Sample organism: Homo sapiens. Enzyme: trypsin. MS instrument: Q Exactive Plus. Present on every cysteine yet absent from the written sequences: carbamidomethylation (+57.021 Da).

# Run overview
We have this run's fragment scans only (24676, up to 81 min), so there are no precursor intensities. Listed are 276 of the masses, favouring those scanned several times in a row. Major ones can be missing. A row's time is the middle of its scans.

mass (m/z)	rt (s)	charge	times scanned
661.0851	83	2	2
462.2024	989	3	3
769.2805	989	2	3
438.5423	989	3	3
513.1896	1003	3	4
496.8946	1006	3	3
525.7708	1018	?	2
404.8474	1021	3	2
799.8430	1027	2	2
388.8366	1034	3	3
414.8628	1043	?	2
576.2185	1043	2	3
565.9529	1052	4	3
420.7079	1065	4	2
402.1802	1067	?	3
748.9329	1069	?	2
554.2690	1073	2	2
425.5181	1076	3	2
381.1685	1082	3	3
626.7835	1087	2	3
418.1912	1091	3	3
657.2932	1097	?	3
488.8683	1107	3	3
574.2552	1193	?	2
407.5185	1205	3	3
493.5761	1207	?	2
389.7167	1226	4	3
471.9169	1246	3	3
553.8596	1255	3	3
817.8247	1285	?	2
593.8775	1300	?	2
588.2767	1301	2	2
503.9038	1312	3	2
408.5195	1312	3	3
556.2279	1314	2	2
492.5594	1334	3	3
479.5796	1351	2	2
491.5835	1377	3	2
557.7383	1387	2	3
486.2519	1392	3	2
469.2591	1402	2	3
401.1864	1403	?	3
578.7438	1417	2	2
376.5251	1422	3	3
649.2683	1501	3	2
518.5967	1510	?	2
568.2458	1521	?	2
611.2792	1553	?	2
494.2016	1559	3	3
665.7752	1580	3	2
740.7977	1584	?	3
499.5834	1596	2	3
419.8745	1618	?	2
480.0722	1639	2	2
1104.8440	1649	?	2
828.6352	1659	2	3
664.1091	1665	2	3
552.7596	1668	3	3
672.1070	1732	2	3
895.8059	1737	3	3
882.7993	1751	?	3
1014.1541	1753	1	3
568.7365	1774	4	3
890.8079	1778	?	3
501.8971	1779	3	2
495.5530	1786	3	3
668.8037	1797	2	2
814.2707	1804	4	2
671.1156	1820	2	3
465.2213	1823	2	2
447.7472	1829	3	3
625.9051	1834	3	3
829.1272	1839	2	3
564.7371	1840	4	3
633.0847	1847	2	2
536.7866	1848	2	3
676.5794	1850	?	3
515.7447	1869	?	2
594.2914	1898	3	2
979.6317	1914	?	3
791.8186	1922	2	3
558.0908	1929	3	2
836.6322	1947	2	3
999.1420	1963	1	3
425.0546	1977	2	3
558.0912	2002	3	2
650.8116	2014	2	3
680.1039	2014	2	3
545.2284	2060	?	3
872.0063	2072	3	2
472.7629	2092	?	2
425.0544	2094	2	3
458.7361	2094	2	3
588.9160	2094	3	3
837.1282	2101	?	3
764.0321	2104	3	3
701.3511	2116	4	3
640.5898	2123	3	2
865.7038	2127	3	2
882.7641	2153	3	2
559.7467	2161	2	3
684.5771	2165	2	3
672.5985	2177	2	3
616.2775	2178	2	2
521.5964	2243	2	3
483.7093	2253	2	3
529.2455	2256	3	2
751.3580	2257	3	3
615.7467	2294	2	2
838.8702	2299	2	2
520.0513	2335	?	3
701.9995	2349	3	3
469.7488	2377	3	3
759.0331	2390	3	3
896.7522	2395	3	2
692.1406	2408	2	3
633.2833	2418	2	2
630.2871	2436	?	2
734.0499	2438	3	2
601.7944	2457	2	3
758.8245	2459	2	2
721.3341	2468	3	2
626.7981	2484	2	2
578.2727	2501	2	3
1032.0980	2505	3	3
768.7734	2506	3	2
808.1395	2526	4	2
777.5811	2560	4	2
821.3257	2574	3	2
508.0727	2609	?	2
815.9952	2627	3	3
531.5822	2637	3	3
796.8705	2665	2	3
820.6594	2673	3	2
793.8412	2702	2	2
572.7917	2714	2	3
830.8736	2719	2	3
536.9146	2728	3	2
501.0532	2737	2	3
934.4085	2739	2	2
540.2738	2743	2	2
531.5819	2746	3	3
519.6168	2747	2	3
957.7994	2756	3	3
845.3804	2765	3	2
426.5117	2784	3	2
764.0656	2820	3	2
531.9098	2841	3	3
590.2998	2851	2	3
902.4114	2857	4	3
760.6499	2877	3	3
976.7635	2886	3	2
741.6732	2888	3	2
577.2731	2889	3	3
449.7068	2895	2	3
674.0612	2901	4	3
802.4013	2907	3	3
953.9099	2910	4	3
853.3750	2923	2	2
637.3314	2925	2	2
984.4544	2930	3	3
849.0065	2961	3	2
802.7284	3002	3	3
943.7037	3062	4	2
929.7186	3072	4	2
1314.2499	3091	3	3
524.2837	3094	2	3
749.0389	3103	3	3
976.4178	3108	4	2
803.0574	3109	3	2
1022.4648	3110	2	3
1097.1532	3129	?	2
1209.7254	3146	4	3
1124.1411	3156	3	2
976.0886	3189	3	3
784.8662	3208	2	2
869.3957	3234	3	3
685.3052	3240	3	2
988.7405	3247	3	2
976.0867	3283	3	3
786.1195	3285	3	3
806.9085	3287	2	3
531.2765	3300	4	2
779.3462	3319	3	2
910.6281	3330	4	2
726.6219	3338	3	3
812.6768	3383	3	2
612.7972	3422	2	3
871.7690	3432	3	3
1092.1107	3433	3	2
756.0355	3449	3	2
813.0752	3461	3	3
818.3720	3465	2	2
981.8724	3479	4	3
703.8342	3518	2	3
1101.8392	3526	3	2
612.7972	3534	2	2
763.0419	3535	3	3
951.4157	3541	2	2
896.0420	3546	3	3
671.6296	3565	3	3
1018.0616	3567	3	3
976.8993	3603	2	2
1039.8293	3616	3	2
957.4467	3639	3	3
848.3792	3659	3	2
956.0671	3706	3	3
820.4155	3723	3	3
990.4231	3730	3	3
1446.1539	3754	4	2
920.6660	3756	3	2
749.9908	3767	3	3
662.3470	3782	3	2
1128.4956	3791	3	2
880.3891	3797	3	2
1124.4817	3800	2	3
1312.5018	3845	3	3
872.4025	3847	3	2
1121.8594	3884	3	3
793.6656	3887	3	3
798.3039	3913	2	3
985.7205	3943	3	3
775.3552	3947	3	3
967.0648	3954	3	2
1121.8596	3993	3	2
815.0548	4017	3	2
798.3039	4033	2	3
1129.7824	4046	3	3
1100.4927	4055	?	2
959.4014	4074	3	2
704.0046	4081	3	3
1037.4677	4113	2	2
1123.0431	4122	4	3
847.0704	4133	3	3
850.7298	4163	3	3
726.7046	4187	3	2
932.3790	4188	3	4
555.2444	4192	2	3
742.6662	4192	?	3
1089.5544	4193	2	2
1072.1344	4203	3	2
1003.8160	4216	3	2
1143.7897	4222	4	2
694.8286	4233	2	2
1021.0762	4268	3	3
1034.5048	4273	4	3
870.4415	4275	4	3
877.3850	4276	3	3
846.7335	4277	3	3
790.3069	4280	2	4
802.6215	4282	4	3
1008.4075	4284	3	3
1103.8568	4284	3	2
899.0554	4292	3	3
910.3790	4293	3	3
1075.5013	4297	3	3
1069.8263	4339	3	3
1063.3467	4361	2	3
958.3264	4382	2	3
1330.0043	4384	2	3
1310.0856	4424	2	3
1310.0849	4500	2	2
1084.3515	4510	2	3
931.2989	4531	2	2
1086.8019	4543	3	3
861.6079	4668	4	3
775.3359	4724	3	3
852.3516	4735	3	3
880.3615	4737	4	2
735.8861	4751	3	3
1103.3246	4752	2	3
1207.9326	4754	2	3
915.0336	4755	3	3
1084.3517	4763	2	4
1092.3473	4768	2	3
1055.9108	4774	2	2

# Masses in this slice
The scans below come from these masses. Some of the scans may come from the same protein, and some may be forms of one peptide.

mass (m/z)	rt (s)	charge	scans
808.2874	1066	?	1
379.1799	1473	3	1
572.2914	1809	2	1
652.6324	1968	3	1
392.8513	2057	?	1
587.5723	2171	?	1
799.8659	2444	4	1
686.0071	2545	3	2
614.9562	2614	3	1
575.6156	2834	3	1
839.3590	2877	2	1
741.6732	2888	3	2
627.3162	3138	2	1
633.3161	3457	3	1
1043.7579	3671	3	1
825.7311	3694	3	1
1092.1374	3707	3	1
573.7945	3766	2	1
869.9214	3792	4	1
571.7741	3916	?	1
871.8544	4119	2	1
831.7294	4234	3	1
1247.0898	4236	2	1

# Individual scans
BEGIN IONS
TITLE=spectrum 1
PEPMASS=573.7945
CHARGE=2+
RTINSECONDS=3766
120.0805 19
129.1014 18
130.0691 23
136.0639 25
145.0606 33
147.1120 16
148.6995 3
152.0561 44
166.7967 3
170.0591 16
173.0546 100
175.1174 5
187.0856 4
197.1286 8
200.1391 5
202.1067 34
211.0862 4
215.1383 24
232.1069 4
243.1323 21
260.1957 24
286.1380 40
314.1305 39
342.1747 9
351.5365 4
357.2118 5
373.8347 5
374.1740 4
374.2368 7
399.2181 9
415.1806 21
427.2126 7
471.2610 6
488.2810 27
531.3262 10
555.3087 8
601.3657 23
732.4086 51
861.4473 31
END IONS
Peak identities:
ion	m/z
y1-H2O	129.1014
a1	145.0606
y1	147.1120
b1	173.0546
internal-IE-CO	215.1383
internal-IE	243.1323
y2	260.1957
b2	286.1380
internal-LNN	342.1747
y3-NH3	357.2118
internal-IEM	374.1740
y3	374.2368
b3	415.1806
y4	488.2810
y5	601.3657
y6	732.4086
y7	861.4473
Assignment: [Carbamyl]-EIEMLNNLK
Est. probability: 90%

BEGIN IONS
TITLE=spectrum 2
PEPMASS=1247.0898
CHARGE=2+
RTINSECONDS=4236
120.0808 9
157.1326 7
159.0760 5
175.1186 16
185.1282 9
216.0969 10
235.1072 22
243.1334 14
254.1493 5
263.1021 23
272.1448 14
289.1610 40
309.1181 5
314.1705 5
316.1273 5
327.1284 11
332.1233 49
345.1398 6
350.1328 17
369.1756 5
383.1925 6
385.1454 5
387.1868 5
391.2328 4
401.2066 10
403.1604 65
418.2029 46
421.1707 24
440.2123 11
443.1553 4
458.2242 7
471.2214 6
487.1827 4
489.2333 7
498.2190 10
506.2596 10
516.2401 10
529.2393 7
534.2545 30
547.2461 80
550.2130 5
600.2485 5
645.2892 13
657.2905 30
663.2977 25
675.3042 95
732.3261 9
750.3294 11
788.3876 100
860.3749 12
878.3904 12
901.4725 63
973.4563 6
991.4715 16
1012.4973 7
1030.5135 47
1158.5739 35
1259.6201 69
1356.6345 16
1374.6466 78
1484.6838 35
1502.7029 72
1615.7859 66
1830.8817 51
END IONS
Peak identities:
ion	m/z
imm F	120.0808
internal-AL-CO	157.1326
internal-SA	159.0760
y1	175.1186
internal-AL	185.1282
internal-SQ	216.0969
a2	235.1072
internal-LE	243.1334
b2	263.1021
y2	289.1610
internal-ALE	314.1705
internal-ESQ-H2O	327.1284
b3-H2O	332.1233
internal-ESQ	345.1398
b3	350.1328
b4-H2O	403.1604
y3	418.2029
b4	421.1707
internal-LESQ	458.2242
a5	506.2596
b5-H2O	516.2401
y4-H2O	529.2393
b5	534.2545
y4	547.2461
b6-H2O	645.2892
y5-H2O	657.2905
b6	663.2977
y5	675.3042
b7	750.3294
y6	788.3876
b8-H2O	860.3749
b8	878.3904
y7	901.4725
b9-H2O	973.4563
b9	991.4715
y8-H2O	1012.4973
y8	1030.5135
y9	1158.5739
y10	1259.6201
y11-H2O	1356.6345
y11	1374.6466
y12-H2O	1484.6838
y12	1502.7029
y13	1615.7859
y15	1830.8817
Assignment: DFSALESQLQDTQELLQEENR
Est. probability: 99%

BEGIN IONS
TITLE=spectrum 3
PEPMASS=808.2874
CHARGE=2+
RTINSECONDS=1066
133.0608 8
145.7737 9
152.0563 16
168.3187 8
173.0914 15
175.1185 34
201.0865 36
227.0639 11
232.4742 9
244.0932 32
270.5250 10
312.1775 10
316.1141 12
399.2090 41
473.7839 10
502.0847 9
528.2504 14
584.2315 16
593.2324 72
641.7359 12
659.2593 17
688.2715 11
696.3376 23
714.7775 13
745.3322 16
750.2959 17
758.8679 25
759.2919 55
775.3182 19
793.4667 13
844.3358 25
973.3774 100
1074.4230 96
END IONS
Peak identities:
ion	m/z
a2	173.0914
y1	175.1185
b2	201.0865
internal-DQ	244.0932
y2	312.1775
b3	316.1141
y3	399.2090
y4	528.2504
y11-H3PO4²⁺	659.2593
precursor-H3PO4²⁺	759.2919
y6	775.3182
y7-H3PO4	844.3358
y8-H3PO4	973.3774
y9-H3PO4	1074.4230
Assignment: AEDQTES[Phospho]SCESHR
Est. probability: 95%

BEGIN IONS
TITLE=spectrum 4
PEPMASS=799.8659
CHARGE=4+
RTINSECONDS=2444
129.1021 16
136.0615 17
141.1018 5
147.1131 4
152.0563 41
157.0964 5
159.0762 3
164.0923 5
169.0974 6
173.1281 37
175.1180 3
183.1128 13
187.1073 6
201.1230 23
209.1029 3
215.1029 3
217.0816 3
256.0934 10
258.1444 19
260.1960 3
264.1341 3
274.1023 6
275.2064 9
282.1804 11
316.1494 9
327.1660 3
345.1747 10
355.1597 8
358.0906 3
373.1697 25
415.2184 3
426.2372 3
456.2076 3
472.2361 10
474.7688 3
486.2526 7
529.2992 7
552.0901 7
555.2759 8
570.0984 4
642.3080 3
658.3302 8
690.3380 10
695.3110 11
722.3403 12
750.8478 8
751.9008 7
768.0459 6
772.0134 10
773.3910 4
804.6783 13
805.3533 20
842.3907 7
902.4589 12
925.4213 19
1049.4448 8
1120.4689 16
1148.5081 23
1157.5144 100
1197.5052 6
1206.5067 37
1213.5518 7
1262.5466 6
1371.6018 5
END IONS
Peak identities:
ion	m/z
y1-H2O	129.1021
internal-PA-CO	141.1018
y1	147.1131
internal-GV	157.0964
internal-TG	159.0762
internal-PA	169.0974
a2	173.1281
b2-H2O	183.1128
y3-NH3²⁺	187.1073
b2	201.1230
internal-VD	215.1029
internal-DT	217.0816
internal-DTG-H2O	256.0934
internal-EK	258.1444
internal-DTG	274.1023
y2	275.2064
b3-H2O	282.1804
internal-TVD	316.1494
internal-VDTG	373.1697
b4	415.2184
b6-H2O	555.2759
internal-PASEEK	642.3080
y6	690.3380
y13²⁺	695.3110
y22³⁺	804.6783
y7	805.3533
y9	1049.4448
y10	1120.4689
y22-H3PO4²⁺	1157.5144
y22-H2O²⁺	1197.5052
y22²⁺	1206.5067
y13-H2O	1371.6018
Assignment: VTVDTGVIPASEEKAET[Phospho]PTAAEDDNEGDKK
Est. probability: 65%
Alternative assignments: VTVDTGVIPAS[Phospho]EEKAETPTAAEDDNEGDKK, 20%

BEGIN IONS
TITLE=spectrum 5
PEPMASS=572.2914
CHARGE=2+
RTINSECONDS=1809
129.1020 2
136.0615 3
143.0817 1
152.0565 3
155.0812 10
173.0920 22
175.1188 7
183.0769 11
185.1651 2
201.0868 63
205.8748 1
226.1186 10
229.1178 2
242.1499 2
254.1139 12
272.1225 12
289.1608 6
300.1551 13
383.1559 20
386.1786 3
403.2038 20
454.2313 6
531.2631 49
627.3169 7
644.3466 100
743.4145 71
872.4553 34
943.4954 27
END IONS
Peak identities:
ion	m/z
internal-AA	143.0817
a2	173.0920
y1	175.1188
b2-H2O	183.0769
b2	201.0868
internal-EV	229.1178
internal-LQ	242.1499
b3-H2O	254.1139
b3	272.1225
y2	289.1608
internal-AEV	300.1551
b4-H2O	383.1559
y3-NH3	386.1786
y3	403.2038
y4	531.2631
y5-NH3	627.3169
y5	644.3466
y6	743.4145
y7	872.4553
y8	943.4954
Assignment: EAAEVLQNNR
Est. probability: 99%

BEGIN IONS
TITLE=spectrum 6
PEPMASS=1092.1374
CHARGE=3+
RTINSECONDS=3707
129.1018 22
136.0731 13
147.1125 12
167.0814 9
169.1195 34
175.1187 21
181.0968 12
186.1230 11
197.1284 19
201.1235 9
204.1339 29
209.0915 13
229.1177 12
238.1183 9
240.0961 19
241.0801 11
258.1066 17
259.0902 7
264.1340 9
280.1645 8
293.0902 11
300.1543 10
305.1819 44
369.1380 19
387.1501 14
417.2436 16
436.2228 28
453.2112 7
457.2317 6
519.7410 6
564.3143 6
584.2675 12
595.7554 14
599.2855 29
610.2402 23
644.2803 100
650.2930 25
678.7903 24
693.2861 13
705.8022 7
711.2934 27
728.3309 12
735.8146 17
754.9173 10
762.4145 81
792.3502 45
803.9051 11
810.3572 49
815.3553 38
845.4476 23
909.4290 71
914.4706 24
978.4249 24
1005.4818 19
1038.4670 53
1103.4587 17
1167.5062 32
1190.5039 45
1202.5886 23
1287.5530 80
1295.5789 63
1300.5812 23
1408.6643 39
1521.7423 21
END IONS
Peak identities: -
Assignment: none found

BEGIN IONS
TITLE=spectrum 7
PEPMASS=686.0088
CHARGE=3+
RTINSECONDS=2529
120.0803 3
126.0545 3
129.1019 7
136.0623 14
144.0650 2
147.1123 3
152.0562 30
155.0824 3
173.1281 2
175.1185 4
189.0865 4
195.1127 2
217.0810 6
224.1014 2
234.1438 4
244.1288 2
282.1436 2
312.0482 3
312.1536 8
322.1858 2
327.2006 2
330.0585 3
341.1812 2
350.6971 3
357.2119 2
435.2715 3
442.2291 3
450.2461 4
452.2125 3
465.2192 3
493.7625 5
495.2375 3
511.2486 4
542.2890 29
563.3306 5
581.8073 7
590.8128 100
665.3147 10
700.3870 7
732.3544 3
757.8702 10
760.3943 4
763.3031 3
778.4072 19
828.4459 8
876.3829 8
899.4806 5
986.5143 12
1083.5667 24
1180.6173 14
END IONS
Peak identities:
ion	m/z
imm F	120.0803
internal-PG	155.0824
y1	175.1185
internal-PP	195.1127
internal-KD	244.1288
internal-PPS	282.1436
y2	322.1858
b3	327.2006
internal-PKD	341.1812
y5²⁺	350.6971
y3	435.2715
b4	442.2291
y8²⁺	450.2461
y9²⁺	493.7625
b5-H3PO4	511.2486
y10²⁺	542.2890
y4	563.3306
y11-H2O²⁺	581.8073
y11²⁺	590.8128
y5	700.3870
b7	763.3031
b8-H3PO4	778.4072
y7	828.4459
b8	876.3829
y8	899.4806
y9	986.5143
y10	1083.5667
y11	1180.6173
Assignment: TPKDS[Phospho]PGIPPSAGAHQLFR
Est. probability: 90%

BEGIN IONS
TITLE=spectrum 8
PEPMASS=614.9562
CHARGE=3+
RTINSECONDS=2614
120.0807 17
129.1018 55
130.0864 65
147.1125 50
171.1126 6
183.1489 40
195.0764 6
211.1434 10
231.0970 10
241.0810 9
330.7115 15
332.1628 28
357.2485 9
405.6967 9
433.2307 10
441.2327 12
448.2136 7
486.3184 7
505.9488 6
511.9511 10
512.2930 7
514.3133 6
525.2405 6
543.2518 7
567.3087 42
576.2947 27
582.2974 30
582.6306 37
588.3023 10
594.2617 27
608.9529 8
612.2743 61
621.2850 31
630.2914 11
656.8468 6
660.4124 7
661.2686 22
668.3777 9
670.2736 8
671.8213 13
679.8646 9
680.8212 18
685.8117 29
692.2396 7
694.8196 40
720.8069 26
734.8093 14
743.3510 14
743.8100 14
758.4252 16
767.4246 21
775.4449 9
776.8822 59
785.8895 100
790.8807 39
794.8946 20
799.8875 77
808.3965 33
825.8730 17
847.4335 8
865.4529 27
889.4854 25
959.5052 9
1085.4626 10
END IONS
Peak identities:
ion	m/z
imm F	120.0807
y1-H2O	129.1018
y1-NH3	130.0864
y1	147.1125
internal-PL-CO	183.1489
internal-PL	211.1434
a2	231.0970
b2-H2O	241.0810
y5²⁺	330.7115
y3	357.2485
internal-RFPL	514.3133
b4-H2O	525.2405
b4	543.2518
y9²⁺	567.3087
precursor-H3PO4³⁺	582.2974
precursor-H3PO4³⁺ M+1	582.6306
precursor-H2O³⁺	608.9529
b5-H3PO4	612.2743
b10-H3PO4²⁺	621.2850
y5	660.4124
b10-H2O²⁺	661.2686
b10²⁺	670.2736
y11-H3PO4²⁺	679.8646
b5-H2O	692.2396
b11-H3PO4²⁺	694.8196
b11-H2O²⁺	734.8093
b12-H3PO4²⁺	743.3510
b11²⁺	743.8100
y6-NH3	758.4252
y6	775.4449
b13-H3PO4²⁺	799.8875
y7	889.4854
b9-H3PO4	1085.4626
Assignment: EEQRS[Phospho]PFNDRFPLK
Est. probability: 99%

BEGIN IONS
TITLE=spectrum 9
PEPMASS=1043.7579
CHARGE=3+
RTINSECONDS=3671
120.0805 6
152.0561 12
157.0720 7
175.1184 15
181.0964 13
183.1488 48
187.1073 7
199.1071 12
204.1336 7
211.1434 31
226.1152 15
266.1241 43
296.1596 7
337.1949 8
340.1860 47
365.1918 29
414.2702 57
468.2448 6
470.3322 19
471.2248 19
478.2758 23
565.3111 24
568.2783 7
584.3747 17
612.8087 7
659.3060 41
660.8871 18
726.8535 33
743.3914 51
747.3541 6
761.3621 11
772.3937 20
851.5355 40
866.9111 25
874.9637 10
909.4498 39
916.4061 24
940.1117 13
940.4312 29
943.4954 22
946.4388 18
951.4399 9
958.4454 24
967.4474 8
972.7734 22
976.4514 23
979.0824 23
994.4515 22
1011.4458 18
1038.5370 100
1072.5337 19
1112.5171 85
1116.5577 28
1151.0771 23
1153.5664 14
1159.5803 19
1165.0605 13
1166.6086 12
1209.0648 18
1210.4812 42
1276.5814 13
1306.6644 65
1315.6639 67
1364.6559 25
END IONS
Peak identities:
ion	m/z
y1	175.1184
b3	266.1241
a4	337.1949
b4	365.1918
b5	478.2758
b6	565.3111
y11²⁺	612.8087
y6	659.3060
y13²⁺	726.8535
y14-H3PO4²⁺	761.3621
y7	772.3937
y16-H3PO4²⁺	866.9111
y8	909.4498
y10	1153.5664
Assignment: AGHVLSSS[Phospho]AGNS[Phospho]APNS[Phospho]PMAMLHIGSNPER
Est. probability: 30%
Alternative assignments: AGHVLSS[Phospho]SAGNS[Phospho]APNS[Phospho]PMAMLHIGSNPER, 30%; AGHVLSS[Phospho]S[Phospho]AGNSAPNS[Phospho]PMAMLHIGSNPER, 20%; AGHVLS[Phospho]SSAGNS[Phospho]APNS[Phospho]PMAMLHIGSNPER, 5%

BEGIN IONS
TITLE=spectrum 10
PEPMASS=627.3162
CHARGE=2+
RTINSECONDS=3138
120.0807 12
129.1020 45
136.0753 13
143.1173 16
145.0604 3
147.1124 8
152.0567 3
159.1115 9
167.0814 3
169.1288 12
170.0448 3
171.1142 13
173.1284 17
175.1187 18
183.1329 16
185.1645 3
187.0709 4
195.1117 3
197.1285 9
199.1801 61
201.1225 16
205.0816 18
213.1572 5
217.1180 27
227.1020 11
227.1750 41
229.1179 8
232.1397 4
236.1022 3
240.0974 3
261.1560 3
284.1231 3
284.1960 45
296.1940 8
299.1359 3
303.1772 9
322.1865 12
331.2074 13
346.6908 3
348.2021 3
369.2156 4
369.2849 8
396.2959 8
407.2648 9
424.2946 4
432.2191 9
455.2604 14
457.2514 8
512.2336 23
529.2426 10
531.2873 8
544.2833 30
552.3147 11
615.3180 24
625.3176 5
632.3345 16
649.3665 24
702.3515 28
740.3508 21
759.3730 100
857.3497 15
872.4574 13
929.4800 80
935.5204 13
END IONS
Peak identities:
ion	m/z
internal-LG-CO	143.1173
internal-GS	145.0604
internal-LG	171.1142
y1	175.1187
a2	199.1801
b2	227.1750
y2	232.1397
b3	284.1960
y3	331.2074
y5-H3PO4	457.2514
y6-H3PO4	544.2833
y7-H3PO4	615.3180
y8-H3PO4	702.3515
y9-H3PO4	759.3730
y9	857.3497
y10-H3PO4	872.4574
y11-H3PO4	929.4800
Assignment: LLGLGSASGS[Phospho]VGR
Est. probability: 70%
Alternative assignments: LLGLGSAS[Phospho]GSVGR, 25%

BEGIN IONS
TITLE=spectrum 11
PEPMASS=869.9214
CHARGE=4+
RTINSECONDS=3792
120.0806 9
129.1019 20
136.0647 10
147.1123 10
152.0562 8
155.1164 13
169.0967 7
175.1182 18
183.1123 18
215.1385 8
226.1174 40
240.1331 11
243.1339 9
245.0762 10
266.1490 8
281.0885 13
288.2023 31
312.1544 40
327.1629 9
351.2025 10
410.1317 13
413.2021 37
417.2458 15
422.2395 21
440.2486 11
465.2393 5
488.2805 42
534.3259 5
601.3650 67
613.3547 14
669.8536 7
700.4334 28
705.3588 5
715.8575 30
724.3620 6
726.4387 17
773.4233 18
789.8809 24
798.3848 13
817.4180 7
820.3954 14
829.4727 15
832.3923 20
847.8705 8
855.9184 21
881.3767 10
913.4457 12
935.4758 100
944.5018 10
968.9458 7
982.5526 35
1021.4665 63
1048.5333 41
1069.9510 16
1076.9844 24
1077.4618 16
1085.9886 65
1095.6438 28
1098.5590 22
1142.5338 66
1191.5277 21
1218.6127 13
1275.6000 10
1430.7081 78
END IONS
Peak identities:
ion	m/z
internal-PA	169.0967
y1	175.1182
internal-EL-CO	215.1385
internal-EL	243.1339
internal-ED	245.0762
y2	288.2023
y3	417.2458
y4	488.2805
y5	601.3650
b5	613.3547
y6	700.4334
b6	726.4387
y7	829.4727
y15-H3PO4²⁺	855.9184
y8	944.5018
b9	982.5526
y18-H3PO4²⁺	1021.4665
y19-H3PO4²⁺	1085.9886
b10	1095.6438
y20-H3PO4²⁺	1142.5338
y20²⁺	1191.5277
b23-H3PO4²⁺	1275.6000
Assignment: IKEELIAQGLLESEDRPAEDS[Phospho]EDEVLAELR
Est. probability: 80%
Alternative assignments: IKEELIAQGLLES[Phospho]EDRPAEDSEDEVLAELR, 20%

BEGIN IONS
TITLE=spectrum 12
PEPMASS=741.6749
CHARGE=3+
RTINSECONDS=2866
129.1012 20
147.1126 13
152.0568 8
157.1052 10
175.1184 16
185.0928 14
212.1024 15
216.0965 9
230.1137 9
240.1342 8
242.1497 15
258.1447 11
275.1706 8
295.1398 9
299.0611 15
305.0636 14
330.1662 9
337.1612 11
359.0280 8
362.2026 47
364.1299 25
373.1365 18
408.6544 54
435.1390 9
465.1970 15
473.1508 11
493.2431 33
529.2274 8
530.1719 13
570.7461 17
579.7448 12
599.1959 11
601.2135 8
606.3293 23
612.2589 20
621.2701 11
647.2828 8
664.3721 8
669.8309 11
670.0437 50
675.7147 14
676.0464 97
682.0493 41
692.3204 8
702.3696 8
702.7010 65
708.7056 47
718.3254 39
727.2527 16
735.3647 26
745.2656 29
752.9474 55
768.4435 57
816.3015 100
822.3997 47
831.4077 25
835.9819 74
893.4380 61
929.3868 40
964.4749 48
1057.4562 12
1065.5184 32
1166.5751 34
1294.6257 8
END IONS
Peak identities:
ion	m/z
y1-H2O	129.1012
y1	147.1126
internal-QT-H2O	212.1024
internal-SQ	216.0965
internal-QT	230.1137
internal-LQ	242.1497
y2-NH3	258.1447
y2	275.1706
b2	305.0636
internal-SEL	330.1662
y3	362.2026
b7-H2O²⁺	364.1299
b7²⁺	373.1365
b8²⁺	408.6544
b9²⁺	465.1970
b4	473.1508
y4	493.2431
b10²⁺	529.2274
b5	530.1719
b11-H2O²⁺	570.7461
b11²⁺	579.7448
b6-H2O	599.1959
y5	606.3293
b12-H2O²⁺	621.2701
b7-H3PO4	647.2828
b8-H3PO4	718.3254
b7-H2O	727.2527
y6	735.3647
b7	745.2656
b8	816.3015
y7	822.3997
b9-H3PO4	831.4077
y8	893.4380
b9	929.3868
y9	964.4749
y10	1065.5184
y11	1166.5751
y12	1294.6257
Assignment: HS[Phospho]PAGSQALQTTAASELMSQK
Est. probability: 99%

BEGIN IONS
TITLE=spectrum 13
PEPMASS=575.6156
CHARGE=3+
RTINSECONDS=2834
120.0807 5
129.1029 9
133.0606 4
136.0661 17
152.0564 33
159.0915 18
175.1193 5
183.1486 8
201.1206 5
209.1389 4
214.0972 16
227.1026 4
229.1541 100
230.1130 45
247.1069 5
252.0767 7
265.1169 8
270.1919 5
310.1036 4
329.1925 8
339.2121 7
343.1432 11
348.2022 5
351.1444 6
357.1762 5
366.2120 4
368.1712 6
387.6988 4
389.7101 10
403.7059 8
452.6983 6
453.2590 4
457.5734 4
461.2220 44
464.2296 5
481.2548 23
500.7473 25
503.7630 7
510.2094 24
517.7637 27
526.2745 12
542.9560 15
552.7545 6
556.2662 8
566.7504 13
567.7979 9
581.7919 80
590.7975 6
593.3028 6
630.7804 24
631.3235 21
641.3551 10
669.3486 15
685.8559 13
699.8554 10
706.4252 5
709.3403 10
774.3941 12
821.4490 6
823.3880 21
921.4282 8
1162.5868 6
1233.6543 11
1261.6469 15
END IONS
Peak identities:
ion	m/z
y2	229.1541
b2	270.1919
b3-H3PO4	339.2121
y3-H2O	348.2022
internal-DIQ	357.1762
y3	366.2120
b7-H3PO4²⁺	403.7059
b7²⁺	452.6983
b8-H3PO4²⁺	461.2220
b8²⁺	510.2094
b9-H3PO4²⁺	517.7637
precursor-H3PO4³⁺	542.9560
b5-H3PO4	556.2662
b9²⁺	566.7504
b10-H3PO4²⁺	581.7919
b10²⁺	630.7804
b11-H3PO4²⁺	631.3235
b6-H3PO4	669.3486
b12-H3PO4²⁺	699.8554
y6	706.4252
y7	821.4490
b8-H3PO4	921.4282
b10-H3PO4	1162.5868
b11-H3PO4	1261.6469
Assignment: RIS[Phospho]GCLHDIQVHPI
Est. probability: 99%

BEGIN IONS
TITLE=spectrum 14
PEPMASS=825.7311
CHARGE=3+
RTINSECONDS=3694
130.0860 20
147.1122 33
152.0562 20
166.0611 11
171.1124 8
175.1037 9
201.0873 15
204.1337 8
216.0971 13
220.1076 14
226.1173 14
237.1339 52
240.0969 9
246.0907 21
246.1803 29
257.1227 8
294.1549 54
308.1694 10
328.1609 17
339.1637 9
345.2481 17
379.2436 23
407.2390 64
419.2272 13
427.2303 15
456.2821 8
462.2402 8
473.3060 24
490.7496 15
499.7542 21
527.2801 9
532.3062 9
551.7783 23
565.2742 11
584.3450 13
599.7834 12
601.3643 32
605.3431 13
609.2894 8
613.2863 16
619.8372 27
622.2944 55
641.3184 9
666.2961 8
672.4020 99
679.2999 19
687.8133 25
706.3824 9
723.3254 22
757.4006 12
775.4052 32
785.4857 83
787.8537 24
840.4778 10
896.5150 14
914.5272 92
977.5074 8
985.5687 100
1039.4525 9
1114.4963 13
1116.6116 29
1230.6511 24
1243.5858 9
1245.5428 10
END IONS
Peak identities:
ion	m/z
y1-NH3	130.0860
y1	147.1122
internal-GL	171.1124
internal-AE	201.0873
b2	237.1339
internal-MN	246.0907
y2	246.1803
internal-QQ	257.1227
b3	294.1549
internal-HGL	308.1694
internal-AQQ	328.1609
y3	345.2481
a4	379.2436
b4	407.2390
internal-AQQV	427.2303
y4-NH3	456.2821
y4	473.3060
y5	601.3643
b6	605.3431
y6	672.4020
b7	706.3824
b8-H3PO4	775.4052
y7	785.4857
y8-H2O	896.5150
y8	914.5272
y9	985.5687
b10-H2O	1039.4525
b11	1114.4963
y10	1116.6116
y11	1230.6511
Assignment: VHGLPTTS[Phospho]PSGMNMAELAQQVVK
Est. probability: 90%

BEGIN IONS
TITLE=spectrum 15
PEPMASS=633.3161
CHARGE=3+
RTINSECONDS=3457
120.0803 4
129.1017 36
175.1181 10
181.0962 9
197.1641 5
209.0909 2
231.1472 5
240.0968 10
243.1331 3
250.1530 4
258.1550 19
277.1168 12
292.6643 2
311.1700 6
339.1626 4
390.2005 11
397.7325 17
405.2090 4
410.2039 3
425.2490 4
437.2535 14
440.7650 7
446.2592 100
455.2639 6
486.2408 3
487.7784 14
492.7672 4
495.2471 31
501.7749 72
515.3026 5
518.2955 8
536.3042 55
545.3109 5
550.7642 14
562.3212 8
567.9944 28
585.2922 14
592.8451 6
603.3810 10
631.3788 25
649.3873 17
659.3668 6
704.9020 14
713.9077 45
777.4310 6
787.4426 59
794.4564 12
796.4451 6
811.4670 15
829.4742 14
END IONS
Peak identities:
ion	m/z
imm F	120.0803
y1	175.1181
y4²⁺	258.1550
y5-H3PO4²⁺	292.6643
internal-FEL	390.2005
y7-H3PO4²⁺	397.7325
b3	405.2090
y8-H3PO4²⁺	446.2592
y8-H2O²⁺	486.2408
y8²⁺	495.2471
y4	515.3026
b4	518.2955
y10-H3PO4²⁺	585.2922
a5	603.3810
b5	631.3788
y7-H3PO4	794.4564
b7-H3PO4	811.4670
Assignment: KFELLPT[Phospho]PPLS[Phospho]PSRR
Est. probability: 99%

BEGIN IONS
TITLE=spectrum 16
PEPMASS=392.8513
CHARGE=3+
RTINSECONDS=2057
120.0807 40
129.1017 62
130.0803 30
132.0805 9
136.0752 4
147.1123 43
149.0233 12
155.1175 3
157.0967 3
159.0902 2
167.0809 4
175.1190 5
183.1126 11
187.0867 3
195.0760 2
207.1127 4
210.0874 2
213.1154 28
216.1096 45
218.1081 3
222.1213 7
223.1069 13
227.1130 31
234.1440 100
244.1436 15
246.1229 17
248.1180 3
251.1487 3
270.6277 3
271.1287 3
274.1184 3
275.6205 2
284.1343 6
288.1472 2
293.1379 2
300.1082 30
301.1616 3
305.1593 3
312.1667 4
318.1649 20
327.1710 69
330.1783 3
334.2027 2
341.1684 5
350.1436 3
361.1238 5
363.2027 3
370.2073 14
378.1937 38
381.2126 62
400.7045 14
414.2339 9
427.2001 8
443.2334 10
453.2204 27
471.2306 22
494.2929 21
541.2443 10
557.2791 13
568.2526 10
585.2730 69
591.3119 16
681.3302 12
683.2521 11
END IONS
Peak identities:
ion	m/z
imm F	120.0807
y1-H2O	129.1017
y1	147.1123
b2-NH3	227.1130
y2	234.1440
b2	244.1436
b3-NH3	284.1343
b6-H3PO4²⁺	293.1379
b3	301.1616
y3-H2O	363.2027
y3	381.2126
b5-H3PO4	471.2306
y4	494.2929
b6-H3PO4	585.2730
y5-NH3	591.3119
b6	683.2521
Assignment: SRGS[Phospho]TNLFSK
Est. probability: 85%
Alternative assignments: SRGST[Phospho]NLFSK, 10%

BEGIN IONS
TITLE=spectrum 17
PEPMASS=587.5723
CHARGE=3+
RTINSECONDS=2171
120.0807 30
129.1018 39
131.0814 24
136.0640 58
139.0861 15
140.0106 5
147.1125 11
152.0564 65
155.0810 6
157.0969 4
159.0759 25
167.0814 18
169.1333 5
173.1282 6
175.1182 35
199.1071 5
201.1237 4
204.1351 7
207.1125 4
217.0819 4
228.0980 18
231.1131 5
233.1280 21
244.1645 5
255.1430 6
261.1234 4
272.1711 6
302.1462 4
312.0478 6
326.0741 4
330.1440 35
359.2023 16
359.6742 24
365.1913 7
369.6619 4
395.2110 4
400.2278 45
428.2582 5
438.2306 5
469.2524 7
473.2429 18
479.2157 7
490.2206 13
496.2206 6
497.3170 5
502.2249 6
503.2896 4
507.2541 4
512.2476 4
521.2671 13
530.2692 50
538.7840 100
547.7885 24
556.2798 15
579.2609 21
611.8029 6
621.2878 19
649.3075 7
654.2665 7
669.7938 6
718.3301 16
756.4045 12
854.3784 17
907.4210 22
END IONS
Peak identities:
ion	m/z
a2	131.0814
b2	159.0759
y1	175.1182
b3-H3PO4	228.0980
b3	326.0741
y3	400.2278
y4-H3PO4	469.2524
y12³⁺	479.2157
y8²⁺	496.2206
y5-H3PO4	556.2798
y10-H2O²⁺	579.2609
y5	654.2665
y11²⁺	669.7938
y12²⁺	718.3301
y7-H3PO4	756.4045
y7	854.3784
Assignment: SAS[Phospho]PYPSHSLSS[Phospho]PQR
Est. probability: 80%
Alternative assignments: SAS[Phospho]PYPSHSLS[Phospho]SPQR, 10%; SASPYPS[Phospho]HSLSS[Phospho]PQR, 5%

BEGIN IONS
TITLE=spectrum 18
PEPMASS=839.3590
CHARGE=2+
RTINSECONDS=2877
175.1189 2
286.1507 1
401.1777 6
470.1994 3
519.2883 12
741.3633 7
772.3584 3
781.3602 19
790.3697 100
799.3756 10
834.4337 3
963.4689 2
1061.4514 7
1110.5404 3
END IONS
Peak identities:
ion	m/z
y1	175.1189
b2	286.1507
b3	401.1777
b4-H3PO4	470.1994
y5	519.2883
precursor-H3PO4²⁺	790.3697
y8	834.4337
y9	963.4689
b9-H3PO4	1061.4514
y10	1110.5404
Assignment: REDS[Phospho]FESLDSLGSR
Est. probability: 99%

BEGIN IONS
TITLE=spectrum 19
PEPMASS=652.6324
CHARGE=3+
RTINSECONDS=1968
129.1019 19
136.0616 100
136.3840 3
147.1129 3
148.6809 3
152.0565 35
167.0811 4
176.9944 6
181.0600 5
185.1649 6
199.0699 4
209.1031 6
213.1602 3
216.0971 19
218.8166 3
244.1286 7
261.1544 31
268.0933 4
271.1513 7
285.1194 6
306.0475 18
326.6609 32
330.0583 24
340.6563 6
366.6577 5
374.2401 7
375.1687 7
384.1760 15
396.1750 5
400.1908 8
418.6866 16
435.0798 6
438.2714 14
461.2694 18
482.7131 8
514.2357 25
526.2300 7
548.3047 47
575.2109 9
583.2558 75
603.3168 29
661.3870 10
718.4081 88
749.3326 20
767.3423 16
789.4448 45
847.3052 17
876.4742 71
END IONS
Peak identities:
ion	m/z
y1-H2O	129.1019
y1	147.1129
internal-SQ	216.0971
y2-NH3	244.1286
y2	261.1544
b2	271.1513
b6-H3PO4²⁺	340.6563
y3	374.2401
b7-H3PO4²⁺	384.1760
b3	400.1908
y4	461.2694
b4	514.2357
y5	548.3047
b10-H2O²⁺	575.2109
b5-H3PO4	583.2558
y6	661.3870
y7	718.4081
b7-H3PO4	767.3423
y8	789.4448
b7-H2O	847.3052
y9	876.4742
Assignment: NRENS[Phospho]PSSQSAGLSSINK
Est. probability: 99%

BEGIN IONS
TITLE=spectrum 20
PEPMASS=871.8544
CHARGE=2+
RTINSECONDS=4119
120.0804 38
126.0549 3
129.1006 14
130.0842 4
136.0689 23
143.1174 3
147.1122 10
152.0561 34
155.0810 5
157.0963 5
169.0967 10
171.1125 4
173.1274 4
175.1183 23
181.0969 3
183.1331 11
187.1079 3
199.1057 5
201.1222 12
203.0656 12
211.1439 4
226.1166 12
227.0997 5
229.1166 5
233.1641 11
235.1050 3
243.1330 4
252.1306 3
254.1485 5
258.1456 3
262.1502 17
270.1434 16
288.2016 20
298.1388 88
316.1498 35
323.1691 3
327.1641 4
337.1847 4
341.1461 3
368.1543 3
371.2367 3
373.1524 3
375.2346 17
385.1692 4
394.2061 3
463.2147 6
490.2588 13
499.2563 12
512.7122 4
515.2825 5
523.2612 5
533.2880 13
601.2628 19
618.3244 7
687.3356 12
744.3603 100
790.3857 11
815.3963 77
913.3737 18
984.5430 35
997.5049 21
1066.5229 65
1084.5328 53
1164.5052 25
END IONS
Peak identities:
ion	m/z
imm F	120.0804
internal-SL-CO	173.1274
y1	175.1183
internal-SL	201.1222
b2	203.0656
internal-DL	229.1166
y2	262.1502
b3-H2O	298.1388
b3	316.1498
y3	375.2346
b4	463.2147
y4	490.2588
y5	618.3244
y6-H3PO4	687.3356
y7-H3PO4	744.3603
y8-H3PO4	815.3963
y8	913.3737
Assignment: DSLFS[Phospho]SLAGS[Phospho]QDLSR
Est. probability: 85%
Alternative assignments: DSLFSS[Phospho]LAGS[Phospho]QDLSR, 10%

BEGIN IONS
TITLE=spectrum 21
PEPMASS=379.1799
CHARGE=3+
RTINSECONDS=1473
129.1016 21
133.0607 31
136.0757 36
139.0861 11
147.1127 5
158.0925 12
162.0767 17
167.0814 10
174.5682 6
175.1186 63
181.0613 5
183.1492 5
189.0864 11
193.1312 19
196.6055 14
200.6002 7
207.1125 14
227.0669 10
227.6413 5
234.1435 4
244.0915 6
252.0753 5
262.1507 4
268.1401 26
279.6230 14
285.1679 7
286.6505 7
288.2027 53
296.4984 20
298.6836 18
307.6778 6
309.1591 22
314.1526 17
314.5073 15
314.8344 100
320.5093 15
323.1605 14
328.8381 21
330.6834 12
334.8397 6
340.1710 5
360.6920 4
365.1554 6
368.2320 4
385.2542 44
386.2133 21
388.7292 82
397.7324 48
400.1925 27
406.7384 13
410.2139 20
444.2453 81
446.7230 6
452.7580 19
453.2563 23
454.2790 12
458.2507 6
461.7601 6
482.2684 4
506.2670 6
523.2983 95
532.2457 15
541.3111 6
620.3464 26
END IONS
Peak identities:
ion	m/z
y1-NH3	158.0925
y1	175.1186
y3²⁺	193.1312
b3²⁺	200.6002
b2-NH3	227.0669
y4-H3PO4²⁺	227.6413
b2	244.0915
y2	288.2027
y3-NH3	368.2320
y3	385.2542
y7-H3PO4²⁺	397.7324
b3	400.1925
y7²⁺	446.7230
y4-H3PO4	454.2790
y8-H3PO4²⁺	461.7601
y5-H3PO4	541.3111
Assignment: DQRPSS[Phospho]PIR
Est. probability: 95%

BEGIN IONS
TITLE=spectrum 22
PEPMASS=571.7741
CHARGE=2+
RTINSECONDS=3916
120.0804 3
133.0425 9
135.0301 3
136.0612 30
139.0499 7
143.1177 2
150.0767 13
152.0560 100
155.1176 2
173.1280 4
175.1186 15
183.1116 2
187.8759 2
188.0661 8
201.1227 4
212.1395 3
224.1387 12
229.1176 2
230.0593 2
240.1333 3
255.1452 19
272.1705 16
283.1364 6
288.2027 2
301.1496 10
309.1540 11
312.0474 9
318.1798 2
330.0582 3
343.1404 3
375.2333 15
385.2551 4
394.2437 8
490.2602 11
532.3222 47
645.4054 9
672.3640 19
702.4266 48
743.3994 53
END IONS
Peak identities:
ion	m/z
imm F	120.0804
a1	133.0425
y1	175.1186
b2-H3PO4	230.0593
y2-NH3	255.1452
y2	272.1705
internal-GIF	318.1798
b3-H3PO4	343.1404
y3	385.2551
y4	532.3222
y5	645.4054
y6	702.4266
Assignment: CS[Phospho]LGIFLPR
Est. probability: 99%

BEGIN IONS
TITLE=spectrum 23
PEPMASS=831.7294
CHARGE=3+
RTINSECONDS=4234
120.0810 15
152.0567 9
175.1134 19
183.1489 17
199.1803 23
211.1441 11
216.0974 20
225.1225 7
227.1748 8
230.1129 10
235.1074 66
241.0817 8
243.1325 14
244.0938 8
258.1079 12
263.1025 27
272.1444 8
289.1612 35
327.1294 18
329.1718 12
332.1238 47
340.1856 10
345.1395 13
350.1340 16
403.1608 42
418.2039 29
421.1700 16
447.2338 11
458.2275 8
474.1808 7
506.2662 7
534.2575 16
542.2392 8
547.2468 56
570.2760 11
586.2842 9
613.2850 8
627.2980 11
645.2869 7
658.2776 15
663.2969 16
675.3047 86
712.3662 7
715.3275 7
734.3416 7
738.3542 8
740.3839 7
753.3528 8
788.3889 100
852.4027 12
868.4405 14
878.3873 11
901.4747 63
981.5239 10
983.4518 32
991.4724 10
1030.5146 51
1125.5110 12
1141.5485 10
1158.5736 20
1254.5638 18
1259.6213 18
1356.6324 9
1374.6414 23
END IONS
Same neutral mass as scan 2, in a different charge state and at about the same time. The peaks in common include scan 2's y4, y5, y6, y7, y8, y9, y10 and y11.
Peak identities:
ion	m/z
imm F	120.0810
internal-LL-CO	199.1803
internal-SQ	216.0974
internal-LE-H2O	225.1225
internal-LL	227.1748
internal-TQ	230.1129
a2	235.1074
internal-LE	243.1325
internal-QD	244.0938
internal-QE	258.1079
b2	263.1025
y2	289.1612
internal-ESQ-H2O	327.1294
b3-H2O	332.1238
internal-ESQ	345.1395
b3	350.1340
b4-H2O	403.1608
y3	418.2039
b4	421.1700
internal-LESQ	458.2275
internal-DTQE	474.1808
b5	534.2575
y4	547.2468
b6-H2O	645.2869
y5-NH3	658.2776
b6	663.2969
y5	675.3047
y6	788.3889
b8	878.3873
y7	901.4747
b9	991.4724
y8	1030.5146
y9-NH3	1141.5485
y9	1158.5736
y10	1259.6213
y11-H2O	1356.6324
y11	1374.6414
Assignment: DFSALESQLQDTQELLQEENR
Est. probability: 99%

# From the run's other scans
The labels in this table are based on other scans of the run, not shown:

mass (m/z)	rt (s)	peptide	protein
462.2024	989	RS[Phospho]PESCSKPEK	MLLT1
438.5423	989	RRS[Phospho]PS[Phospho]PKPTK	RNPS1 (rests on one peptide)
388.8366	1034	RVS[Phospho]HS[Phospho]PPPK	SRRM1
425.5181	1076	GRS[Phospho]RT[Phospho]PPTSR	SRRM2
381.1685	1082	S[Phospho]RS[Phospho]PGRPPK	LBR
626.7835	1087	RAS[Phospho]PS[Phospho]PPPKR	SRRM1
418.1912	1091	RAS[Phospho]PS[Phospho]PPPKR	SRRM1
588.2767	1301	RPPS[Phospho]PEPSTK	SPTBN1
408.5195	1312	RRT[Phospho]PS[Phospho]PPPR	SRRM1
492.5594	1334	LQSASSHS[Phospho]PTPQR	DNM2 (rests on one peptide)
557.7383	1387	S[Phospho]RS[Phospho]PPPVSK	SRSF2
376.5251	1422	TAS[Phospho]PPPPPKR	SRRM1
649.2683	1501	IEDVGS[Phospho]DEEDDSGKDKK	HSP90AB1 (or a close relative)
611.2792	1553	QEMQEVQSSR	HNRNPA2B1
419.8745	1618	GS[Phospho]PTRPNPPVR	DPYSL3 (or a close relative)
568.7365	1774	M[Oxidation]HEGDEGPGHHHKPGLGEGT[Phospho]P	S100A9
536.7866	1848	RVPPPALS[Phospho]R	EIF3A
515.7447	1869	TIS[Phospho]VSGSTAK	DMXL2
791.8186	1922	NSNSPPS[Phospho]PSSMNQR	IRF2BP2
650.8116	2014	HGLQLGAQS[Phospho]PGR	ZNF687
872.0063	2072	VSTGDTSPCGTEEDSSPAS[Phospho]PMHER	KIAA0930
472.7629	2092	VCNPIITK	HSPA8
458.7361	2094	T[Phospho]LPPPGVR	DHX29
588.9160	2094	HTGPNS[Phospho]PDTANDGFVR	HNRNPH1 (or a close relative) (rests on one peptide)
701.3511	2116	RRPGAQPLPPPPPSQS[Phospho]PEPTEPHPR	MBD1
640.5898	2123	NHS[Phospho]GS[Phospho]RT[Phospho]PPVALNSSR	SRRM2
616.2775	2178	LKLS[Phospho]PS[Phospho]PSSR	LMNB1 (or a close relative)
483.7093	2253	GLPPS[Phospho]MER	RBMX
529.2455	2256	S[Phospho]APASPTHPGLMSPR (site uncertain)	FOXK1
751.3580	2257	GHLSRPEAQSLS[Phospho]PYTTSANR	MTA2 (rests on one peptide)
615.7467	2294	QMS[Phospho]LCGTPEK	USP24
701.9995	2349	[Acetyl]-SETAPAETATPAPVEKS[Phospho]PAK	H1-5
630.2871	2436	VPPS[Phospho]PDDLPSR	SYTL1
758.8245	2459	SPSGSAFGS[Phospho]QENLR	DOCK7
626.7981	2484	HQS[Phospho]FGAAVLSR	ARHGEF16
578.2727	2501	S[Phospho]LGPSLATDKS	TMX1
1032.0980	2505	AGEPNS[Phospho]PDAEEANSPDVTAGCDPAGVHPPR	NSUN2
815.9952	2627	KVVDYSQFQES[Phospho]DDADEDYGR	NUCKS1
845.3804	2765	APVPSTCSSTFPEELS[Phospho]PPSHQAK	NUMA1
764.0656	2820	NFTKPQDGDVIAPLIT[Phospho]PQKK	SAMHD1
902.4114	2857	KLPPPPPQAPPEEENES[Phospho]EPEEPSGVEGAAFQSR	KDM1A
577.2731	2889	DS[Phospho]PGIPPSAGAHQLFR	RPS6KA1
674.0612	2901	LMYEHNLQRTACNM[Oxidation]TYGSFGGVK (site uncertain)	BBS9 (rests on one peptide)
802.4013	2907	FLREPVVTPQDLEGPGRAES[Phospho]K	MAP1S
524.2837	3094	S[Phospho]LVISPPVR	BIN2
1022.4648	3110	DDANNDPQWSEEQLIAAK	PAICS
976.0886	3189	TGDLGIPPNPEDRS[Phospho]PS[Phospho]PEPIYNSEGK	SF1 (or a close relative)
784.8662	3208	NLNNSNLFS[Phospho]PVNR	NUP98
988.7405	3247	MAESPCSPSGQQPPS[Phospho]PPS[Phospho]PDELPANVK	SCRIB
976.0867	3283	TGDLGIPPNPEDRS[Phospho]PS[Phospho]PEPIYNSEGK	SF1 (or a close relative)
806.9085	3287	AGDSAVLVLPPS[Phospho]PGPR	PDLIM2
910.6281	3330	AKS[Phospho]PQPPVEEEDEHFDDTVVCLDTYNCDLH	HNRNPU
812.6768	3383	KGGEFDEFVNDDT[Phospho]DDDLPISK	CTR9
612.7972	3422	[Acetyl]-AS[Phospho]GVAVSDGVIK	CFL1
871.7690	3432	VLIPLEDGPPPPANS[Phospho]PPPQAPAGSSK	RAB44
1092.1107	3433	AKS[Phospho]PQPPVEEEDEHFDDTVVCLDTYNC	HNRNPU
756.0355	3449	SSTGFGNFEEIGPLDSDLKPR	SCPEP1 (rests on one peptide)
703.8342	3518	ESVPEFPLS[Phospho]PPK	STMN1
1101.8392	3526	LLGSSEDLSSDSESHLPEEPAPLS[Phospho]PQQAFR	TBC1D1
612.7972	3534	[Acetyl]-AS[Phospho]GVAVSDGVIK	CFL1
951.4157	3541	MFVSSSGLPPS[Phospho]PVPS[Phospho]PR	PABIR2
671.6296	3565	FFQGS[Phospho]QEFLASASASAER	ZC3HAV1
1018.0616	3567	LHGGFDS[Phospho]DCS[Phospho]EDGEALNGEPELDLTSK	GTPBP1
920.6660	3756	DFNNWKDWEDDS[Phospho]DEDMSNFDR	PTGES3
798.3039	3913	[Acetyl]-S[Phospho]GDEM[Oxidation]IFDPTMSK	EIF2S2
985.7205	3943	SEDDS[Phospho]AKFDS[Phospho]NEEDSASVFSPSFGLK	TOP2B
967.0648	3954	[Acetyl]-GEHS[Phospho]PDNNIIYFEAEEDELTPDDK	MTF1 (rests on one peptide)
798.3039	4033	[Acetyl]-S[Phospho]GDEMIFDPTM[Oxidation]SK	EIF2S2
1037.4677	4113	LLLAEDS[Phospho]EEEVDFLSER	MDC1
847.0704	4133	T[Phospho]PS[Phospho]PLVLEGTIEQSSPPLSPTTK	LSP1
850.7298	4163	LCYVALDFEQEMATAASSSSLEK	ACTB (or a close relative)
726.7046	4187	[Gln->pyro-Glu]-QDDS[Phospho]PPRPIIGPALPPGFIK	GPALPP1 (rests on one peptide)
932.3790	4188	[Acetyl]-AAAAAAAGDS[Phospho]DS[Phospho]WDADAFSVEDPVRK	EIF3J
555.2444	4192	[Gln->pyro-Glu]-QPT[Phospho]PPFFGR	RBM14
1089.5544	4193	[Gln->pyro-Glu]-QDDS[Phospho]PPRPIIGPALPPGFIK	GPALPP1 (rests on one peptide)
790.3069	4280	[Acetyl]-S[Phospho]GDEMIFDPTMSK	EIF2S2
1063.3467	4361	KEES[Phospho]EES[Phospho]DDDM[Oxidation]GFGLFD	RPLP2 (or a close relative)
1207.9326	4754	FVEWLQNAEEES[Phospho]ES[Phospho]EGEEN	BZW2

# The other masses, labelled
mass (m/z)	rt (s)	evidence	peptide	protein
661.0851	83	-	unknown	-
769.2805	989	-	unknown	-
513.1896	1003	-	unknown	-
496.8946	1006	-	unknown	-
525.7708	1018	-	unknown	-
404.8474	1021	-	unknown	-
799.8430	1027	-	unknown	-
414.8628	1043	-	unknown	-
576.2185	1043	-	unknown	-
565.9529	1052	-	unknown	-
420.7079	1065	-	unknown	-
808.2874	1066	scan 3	AEDQTES[Phospho]SCESHR	MMTAG2
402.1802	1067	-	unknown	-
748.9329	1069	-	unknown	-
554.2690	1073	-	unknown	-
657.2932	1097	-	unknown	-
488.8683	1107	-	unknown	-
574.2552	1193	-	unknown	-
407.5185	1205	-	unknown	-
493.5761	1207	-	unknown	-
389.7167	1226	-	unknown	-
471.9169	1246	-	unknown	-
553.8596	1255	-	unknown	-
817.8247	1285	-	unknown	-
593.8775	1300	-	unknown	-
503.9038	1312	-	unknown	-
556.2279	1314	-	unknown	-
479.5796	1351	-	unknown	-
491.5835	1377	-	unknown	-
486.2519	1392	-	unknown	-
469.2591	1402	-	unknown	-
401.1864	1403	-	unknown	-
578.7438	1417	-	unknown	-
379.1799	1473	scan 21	DQRPSS[Phospho]PIR	ZC3H13
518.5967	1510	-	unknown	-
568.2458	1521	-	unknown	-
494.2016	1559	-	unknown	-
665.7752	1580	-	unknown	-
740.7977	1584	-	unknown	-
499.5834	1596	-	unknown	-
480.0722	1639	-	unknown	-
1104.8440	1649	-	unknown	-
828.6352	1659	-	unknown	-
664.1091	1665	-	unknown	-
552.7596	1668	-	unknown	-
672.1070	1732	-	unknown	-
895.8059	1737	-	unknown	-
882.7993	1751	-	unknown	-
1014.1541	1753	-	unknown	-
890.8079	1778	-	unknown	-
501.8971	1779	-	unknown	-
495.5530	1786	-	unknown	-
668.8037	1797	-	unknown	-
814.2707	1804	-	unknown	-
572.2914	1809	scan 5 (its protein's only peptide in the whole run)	EAAEVLQNNR	UBE2M (rests on one peptide)
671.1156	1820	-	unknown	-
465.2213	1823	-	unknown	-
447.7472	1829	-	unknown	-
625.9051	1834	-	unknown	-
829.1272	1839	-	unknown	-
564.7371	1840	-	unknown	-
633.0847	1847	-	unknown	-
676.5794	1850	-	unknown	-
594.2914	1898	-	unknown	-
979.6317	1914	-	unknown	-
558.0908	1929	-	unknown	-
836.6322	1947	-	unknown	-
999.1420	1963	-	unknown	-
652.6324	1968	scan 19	NRENS[Phospho]PSSQSAGLSSINK	ZNF106
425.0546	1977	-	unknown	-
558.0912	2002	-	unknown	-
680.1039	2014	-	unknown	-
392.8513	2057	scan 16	SRGS[Phospho]TNLFSK (site uncertain)	MARK3
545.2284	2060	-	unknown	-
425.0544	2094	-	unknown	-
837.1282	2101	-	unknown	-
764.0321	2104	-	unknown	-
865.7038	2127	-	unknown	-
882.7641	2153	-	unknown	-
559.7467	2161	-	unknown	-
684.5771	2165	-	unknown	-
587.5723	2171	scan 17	SAS[Phospho]PYPSHSLSS[Phospho]PQR (site uncertain)	ZC3H13
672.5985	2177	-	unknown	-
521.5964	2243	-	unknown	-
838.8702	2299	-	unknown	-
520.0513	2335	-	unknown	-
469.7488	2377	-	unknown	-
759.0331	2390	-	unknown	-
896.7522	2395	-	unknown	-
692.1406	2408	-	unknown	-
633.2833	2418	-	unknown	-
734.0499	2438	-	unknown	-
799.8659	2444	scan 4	VTVDTGVIPASEEKAET[Phospho]PTAAEDDNEGDKK (site uncertain)	EIF5B
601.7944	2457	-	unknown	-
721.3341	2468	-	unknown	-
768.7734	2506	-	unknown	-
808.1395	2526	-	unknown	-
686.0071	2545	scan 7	TPKDS[Phospho]PGIPPSAGAHQLFR	RPS6KA1
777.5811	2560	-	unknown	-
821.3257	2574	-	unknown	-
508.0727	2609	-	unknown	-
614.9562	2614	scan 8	EEQRS[Phospho]PFNDRFPLK	PCF11
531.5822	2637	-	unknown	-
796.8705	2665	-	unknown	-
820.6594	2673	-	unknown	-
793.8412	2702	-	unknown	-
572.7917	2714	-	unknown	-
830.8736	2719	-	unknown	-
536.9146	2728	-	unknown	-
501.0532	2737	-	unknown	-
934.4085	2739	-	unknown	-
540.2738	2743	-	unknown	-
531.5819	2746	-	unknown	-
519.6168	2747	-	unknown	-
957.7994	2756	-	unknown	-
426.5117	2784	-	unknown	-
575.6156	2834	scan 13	RIS[Phospho]GCLHDIQVHPI	KIF14
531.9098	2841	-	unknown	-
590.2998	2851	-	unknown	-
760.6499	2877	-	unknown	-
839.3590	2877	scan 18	REDS[Phospho]FESLDSLGSR	LMO7
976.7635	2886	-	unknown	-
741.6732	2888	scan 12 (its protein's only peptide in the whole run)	HS[Phospho]PAGSQALQTTAASELMSQK	NFXL1 (rests on one peptide)
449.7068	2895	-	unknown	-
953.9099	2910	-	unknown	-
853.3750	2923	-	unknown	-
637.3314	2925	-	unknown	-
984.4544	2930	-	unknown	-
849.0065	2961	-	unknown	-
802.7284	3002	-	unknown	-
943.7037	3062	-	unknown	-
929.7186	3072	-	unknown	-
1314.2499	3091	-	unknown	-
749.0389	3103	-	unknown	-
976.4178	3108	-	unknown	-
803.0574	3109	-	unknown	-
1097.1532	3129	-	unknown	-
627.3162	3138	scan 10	LLGLGSASGS[Phospho]VGR (site uncertain)	MMTAG2
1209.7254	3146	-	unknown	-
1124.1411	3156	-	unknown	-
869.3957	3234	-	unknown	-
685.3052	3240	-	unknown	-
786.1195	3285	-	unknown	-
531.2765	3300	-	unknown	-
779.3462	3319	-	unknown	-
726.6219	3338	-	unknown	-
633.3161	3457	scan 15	KFELLPT[Phospho]PPLS[Phospho]PSRR	MYC
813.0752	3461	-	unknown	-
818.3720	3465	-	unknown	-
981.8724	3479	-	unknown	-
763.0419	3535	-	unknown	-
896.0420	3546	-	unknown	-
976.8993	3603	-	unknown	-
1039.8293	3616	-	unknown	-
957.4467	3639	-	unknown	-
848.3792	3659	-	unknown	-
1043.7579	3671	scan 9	AGHVLSSS[Phospho]AGNS[Phospho]APNS[Phospho]PMAMLHIGSNPER (site uncertain)	TFEB
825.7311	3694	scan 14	VHGLPTTS[Phospho]PSGMNMAELAQQVVK	TFEB
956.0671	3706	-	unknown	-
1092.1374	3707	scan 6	unknown	-
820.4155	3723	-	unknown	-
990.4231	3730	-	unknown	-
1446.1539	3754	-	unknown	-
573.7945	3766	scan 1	[Carbamyl]-EIEMLNNLK	DOCK2
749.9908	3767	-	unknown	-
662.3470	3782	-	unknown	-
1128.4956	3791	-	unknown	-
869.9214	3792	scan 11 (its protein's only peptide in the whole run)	IKEELIAQGLLESEDRPAEDS[Phospho]EDEVLAELR (site uncertain)	TADA3 (rests on one peptide)
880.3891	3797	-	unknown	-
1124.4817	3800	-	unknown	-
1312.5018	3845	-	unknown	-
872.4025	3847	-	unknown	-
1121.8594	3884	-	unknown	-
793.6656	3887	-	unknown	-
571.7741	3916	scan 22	CS[Phospho]LGIFLPR	KNL1
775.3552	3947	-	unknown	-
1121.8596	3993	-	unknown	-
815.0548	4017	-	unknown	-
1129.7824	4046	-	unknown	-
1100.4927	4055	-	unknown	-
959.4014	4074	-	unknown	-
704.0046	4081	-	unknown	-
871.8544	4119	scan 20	DSLFS[Phospho]SLAGS[Phospho]QDLSR (site uncertain)	ARHGEF18
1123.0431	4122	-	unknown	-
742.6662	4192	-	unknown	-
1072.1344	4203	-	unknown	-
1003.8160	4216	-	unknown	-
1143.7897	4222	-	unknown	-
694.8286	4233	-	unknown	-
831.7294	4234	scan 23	DFSALESQLQDTQELLQEENR	MYH9
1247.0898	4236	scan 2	DFSALESQLQDTQELLQEENR	MYH9
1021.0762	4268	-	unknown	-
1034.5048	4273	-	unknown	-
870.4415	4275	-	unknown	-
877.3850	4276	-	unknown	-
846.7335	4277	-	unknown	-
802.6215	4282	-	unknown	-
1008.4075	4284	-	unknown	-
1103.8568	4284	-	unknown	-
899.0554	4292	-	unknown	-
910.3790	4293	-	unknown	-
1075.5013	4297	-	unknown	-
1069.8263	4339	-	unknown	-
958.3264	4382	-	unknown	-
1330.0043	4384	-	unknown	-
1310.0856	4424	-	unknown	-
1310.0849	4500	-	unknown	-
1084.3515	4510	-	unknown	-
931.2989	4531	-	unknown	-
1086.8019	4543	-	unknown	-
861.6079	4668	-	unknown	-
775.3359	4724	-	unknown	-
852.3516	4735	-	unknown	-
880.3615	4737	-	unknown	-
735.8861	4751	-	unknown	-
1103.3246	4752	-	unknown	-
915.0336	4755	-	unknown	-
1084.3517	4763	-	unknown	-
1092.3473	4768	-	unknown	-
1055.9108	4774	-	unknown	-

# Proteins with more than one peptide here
- Scans 3 and 10: 2 peptides of Multiple myeloma tumor-associated protein 2 (MMTAG2, Q9BU76). These scans cover residues 118-130 and 171-183 of its 263 residues.
- Scans 9 and 14: 2 peptides of Transcription factor EB (TFEB, P19484). These scans cover residues 127-155 and 325-347 of its 476 residues.
- Scans 17 and 21: 2 peptides of Zinc finger CCCH domain-containing protein 13 (ZC3H13, Q5T200). These scans cover residues 370-384 and 638-646 of its 1668 residues.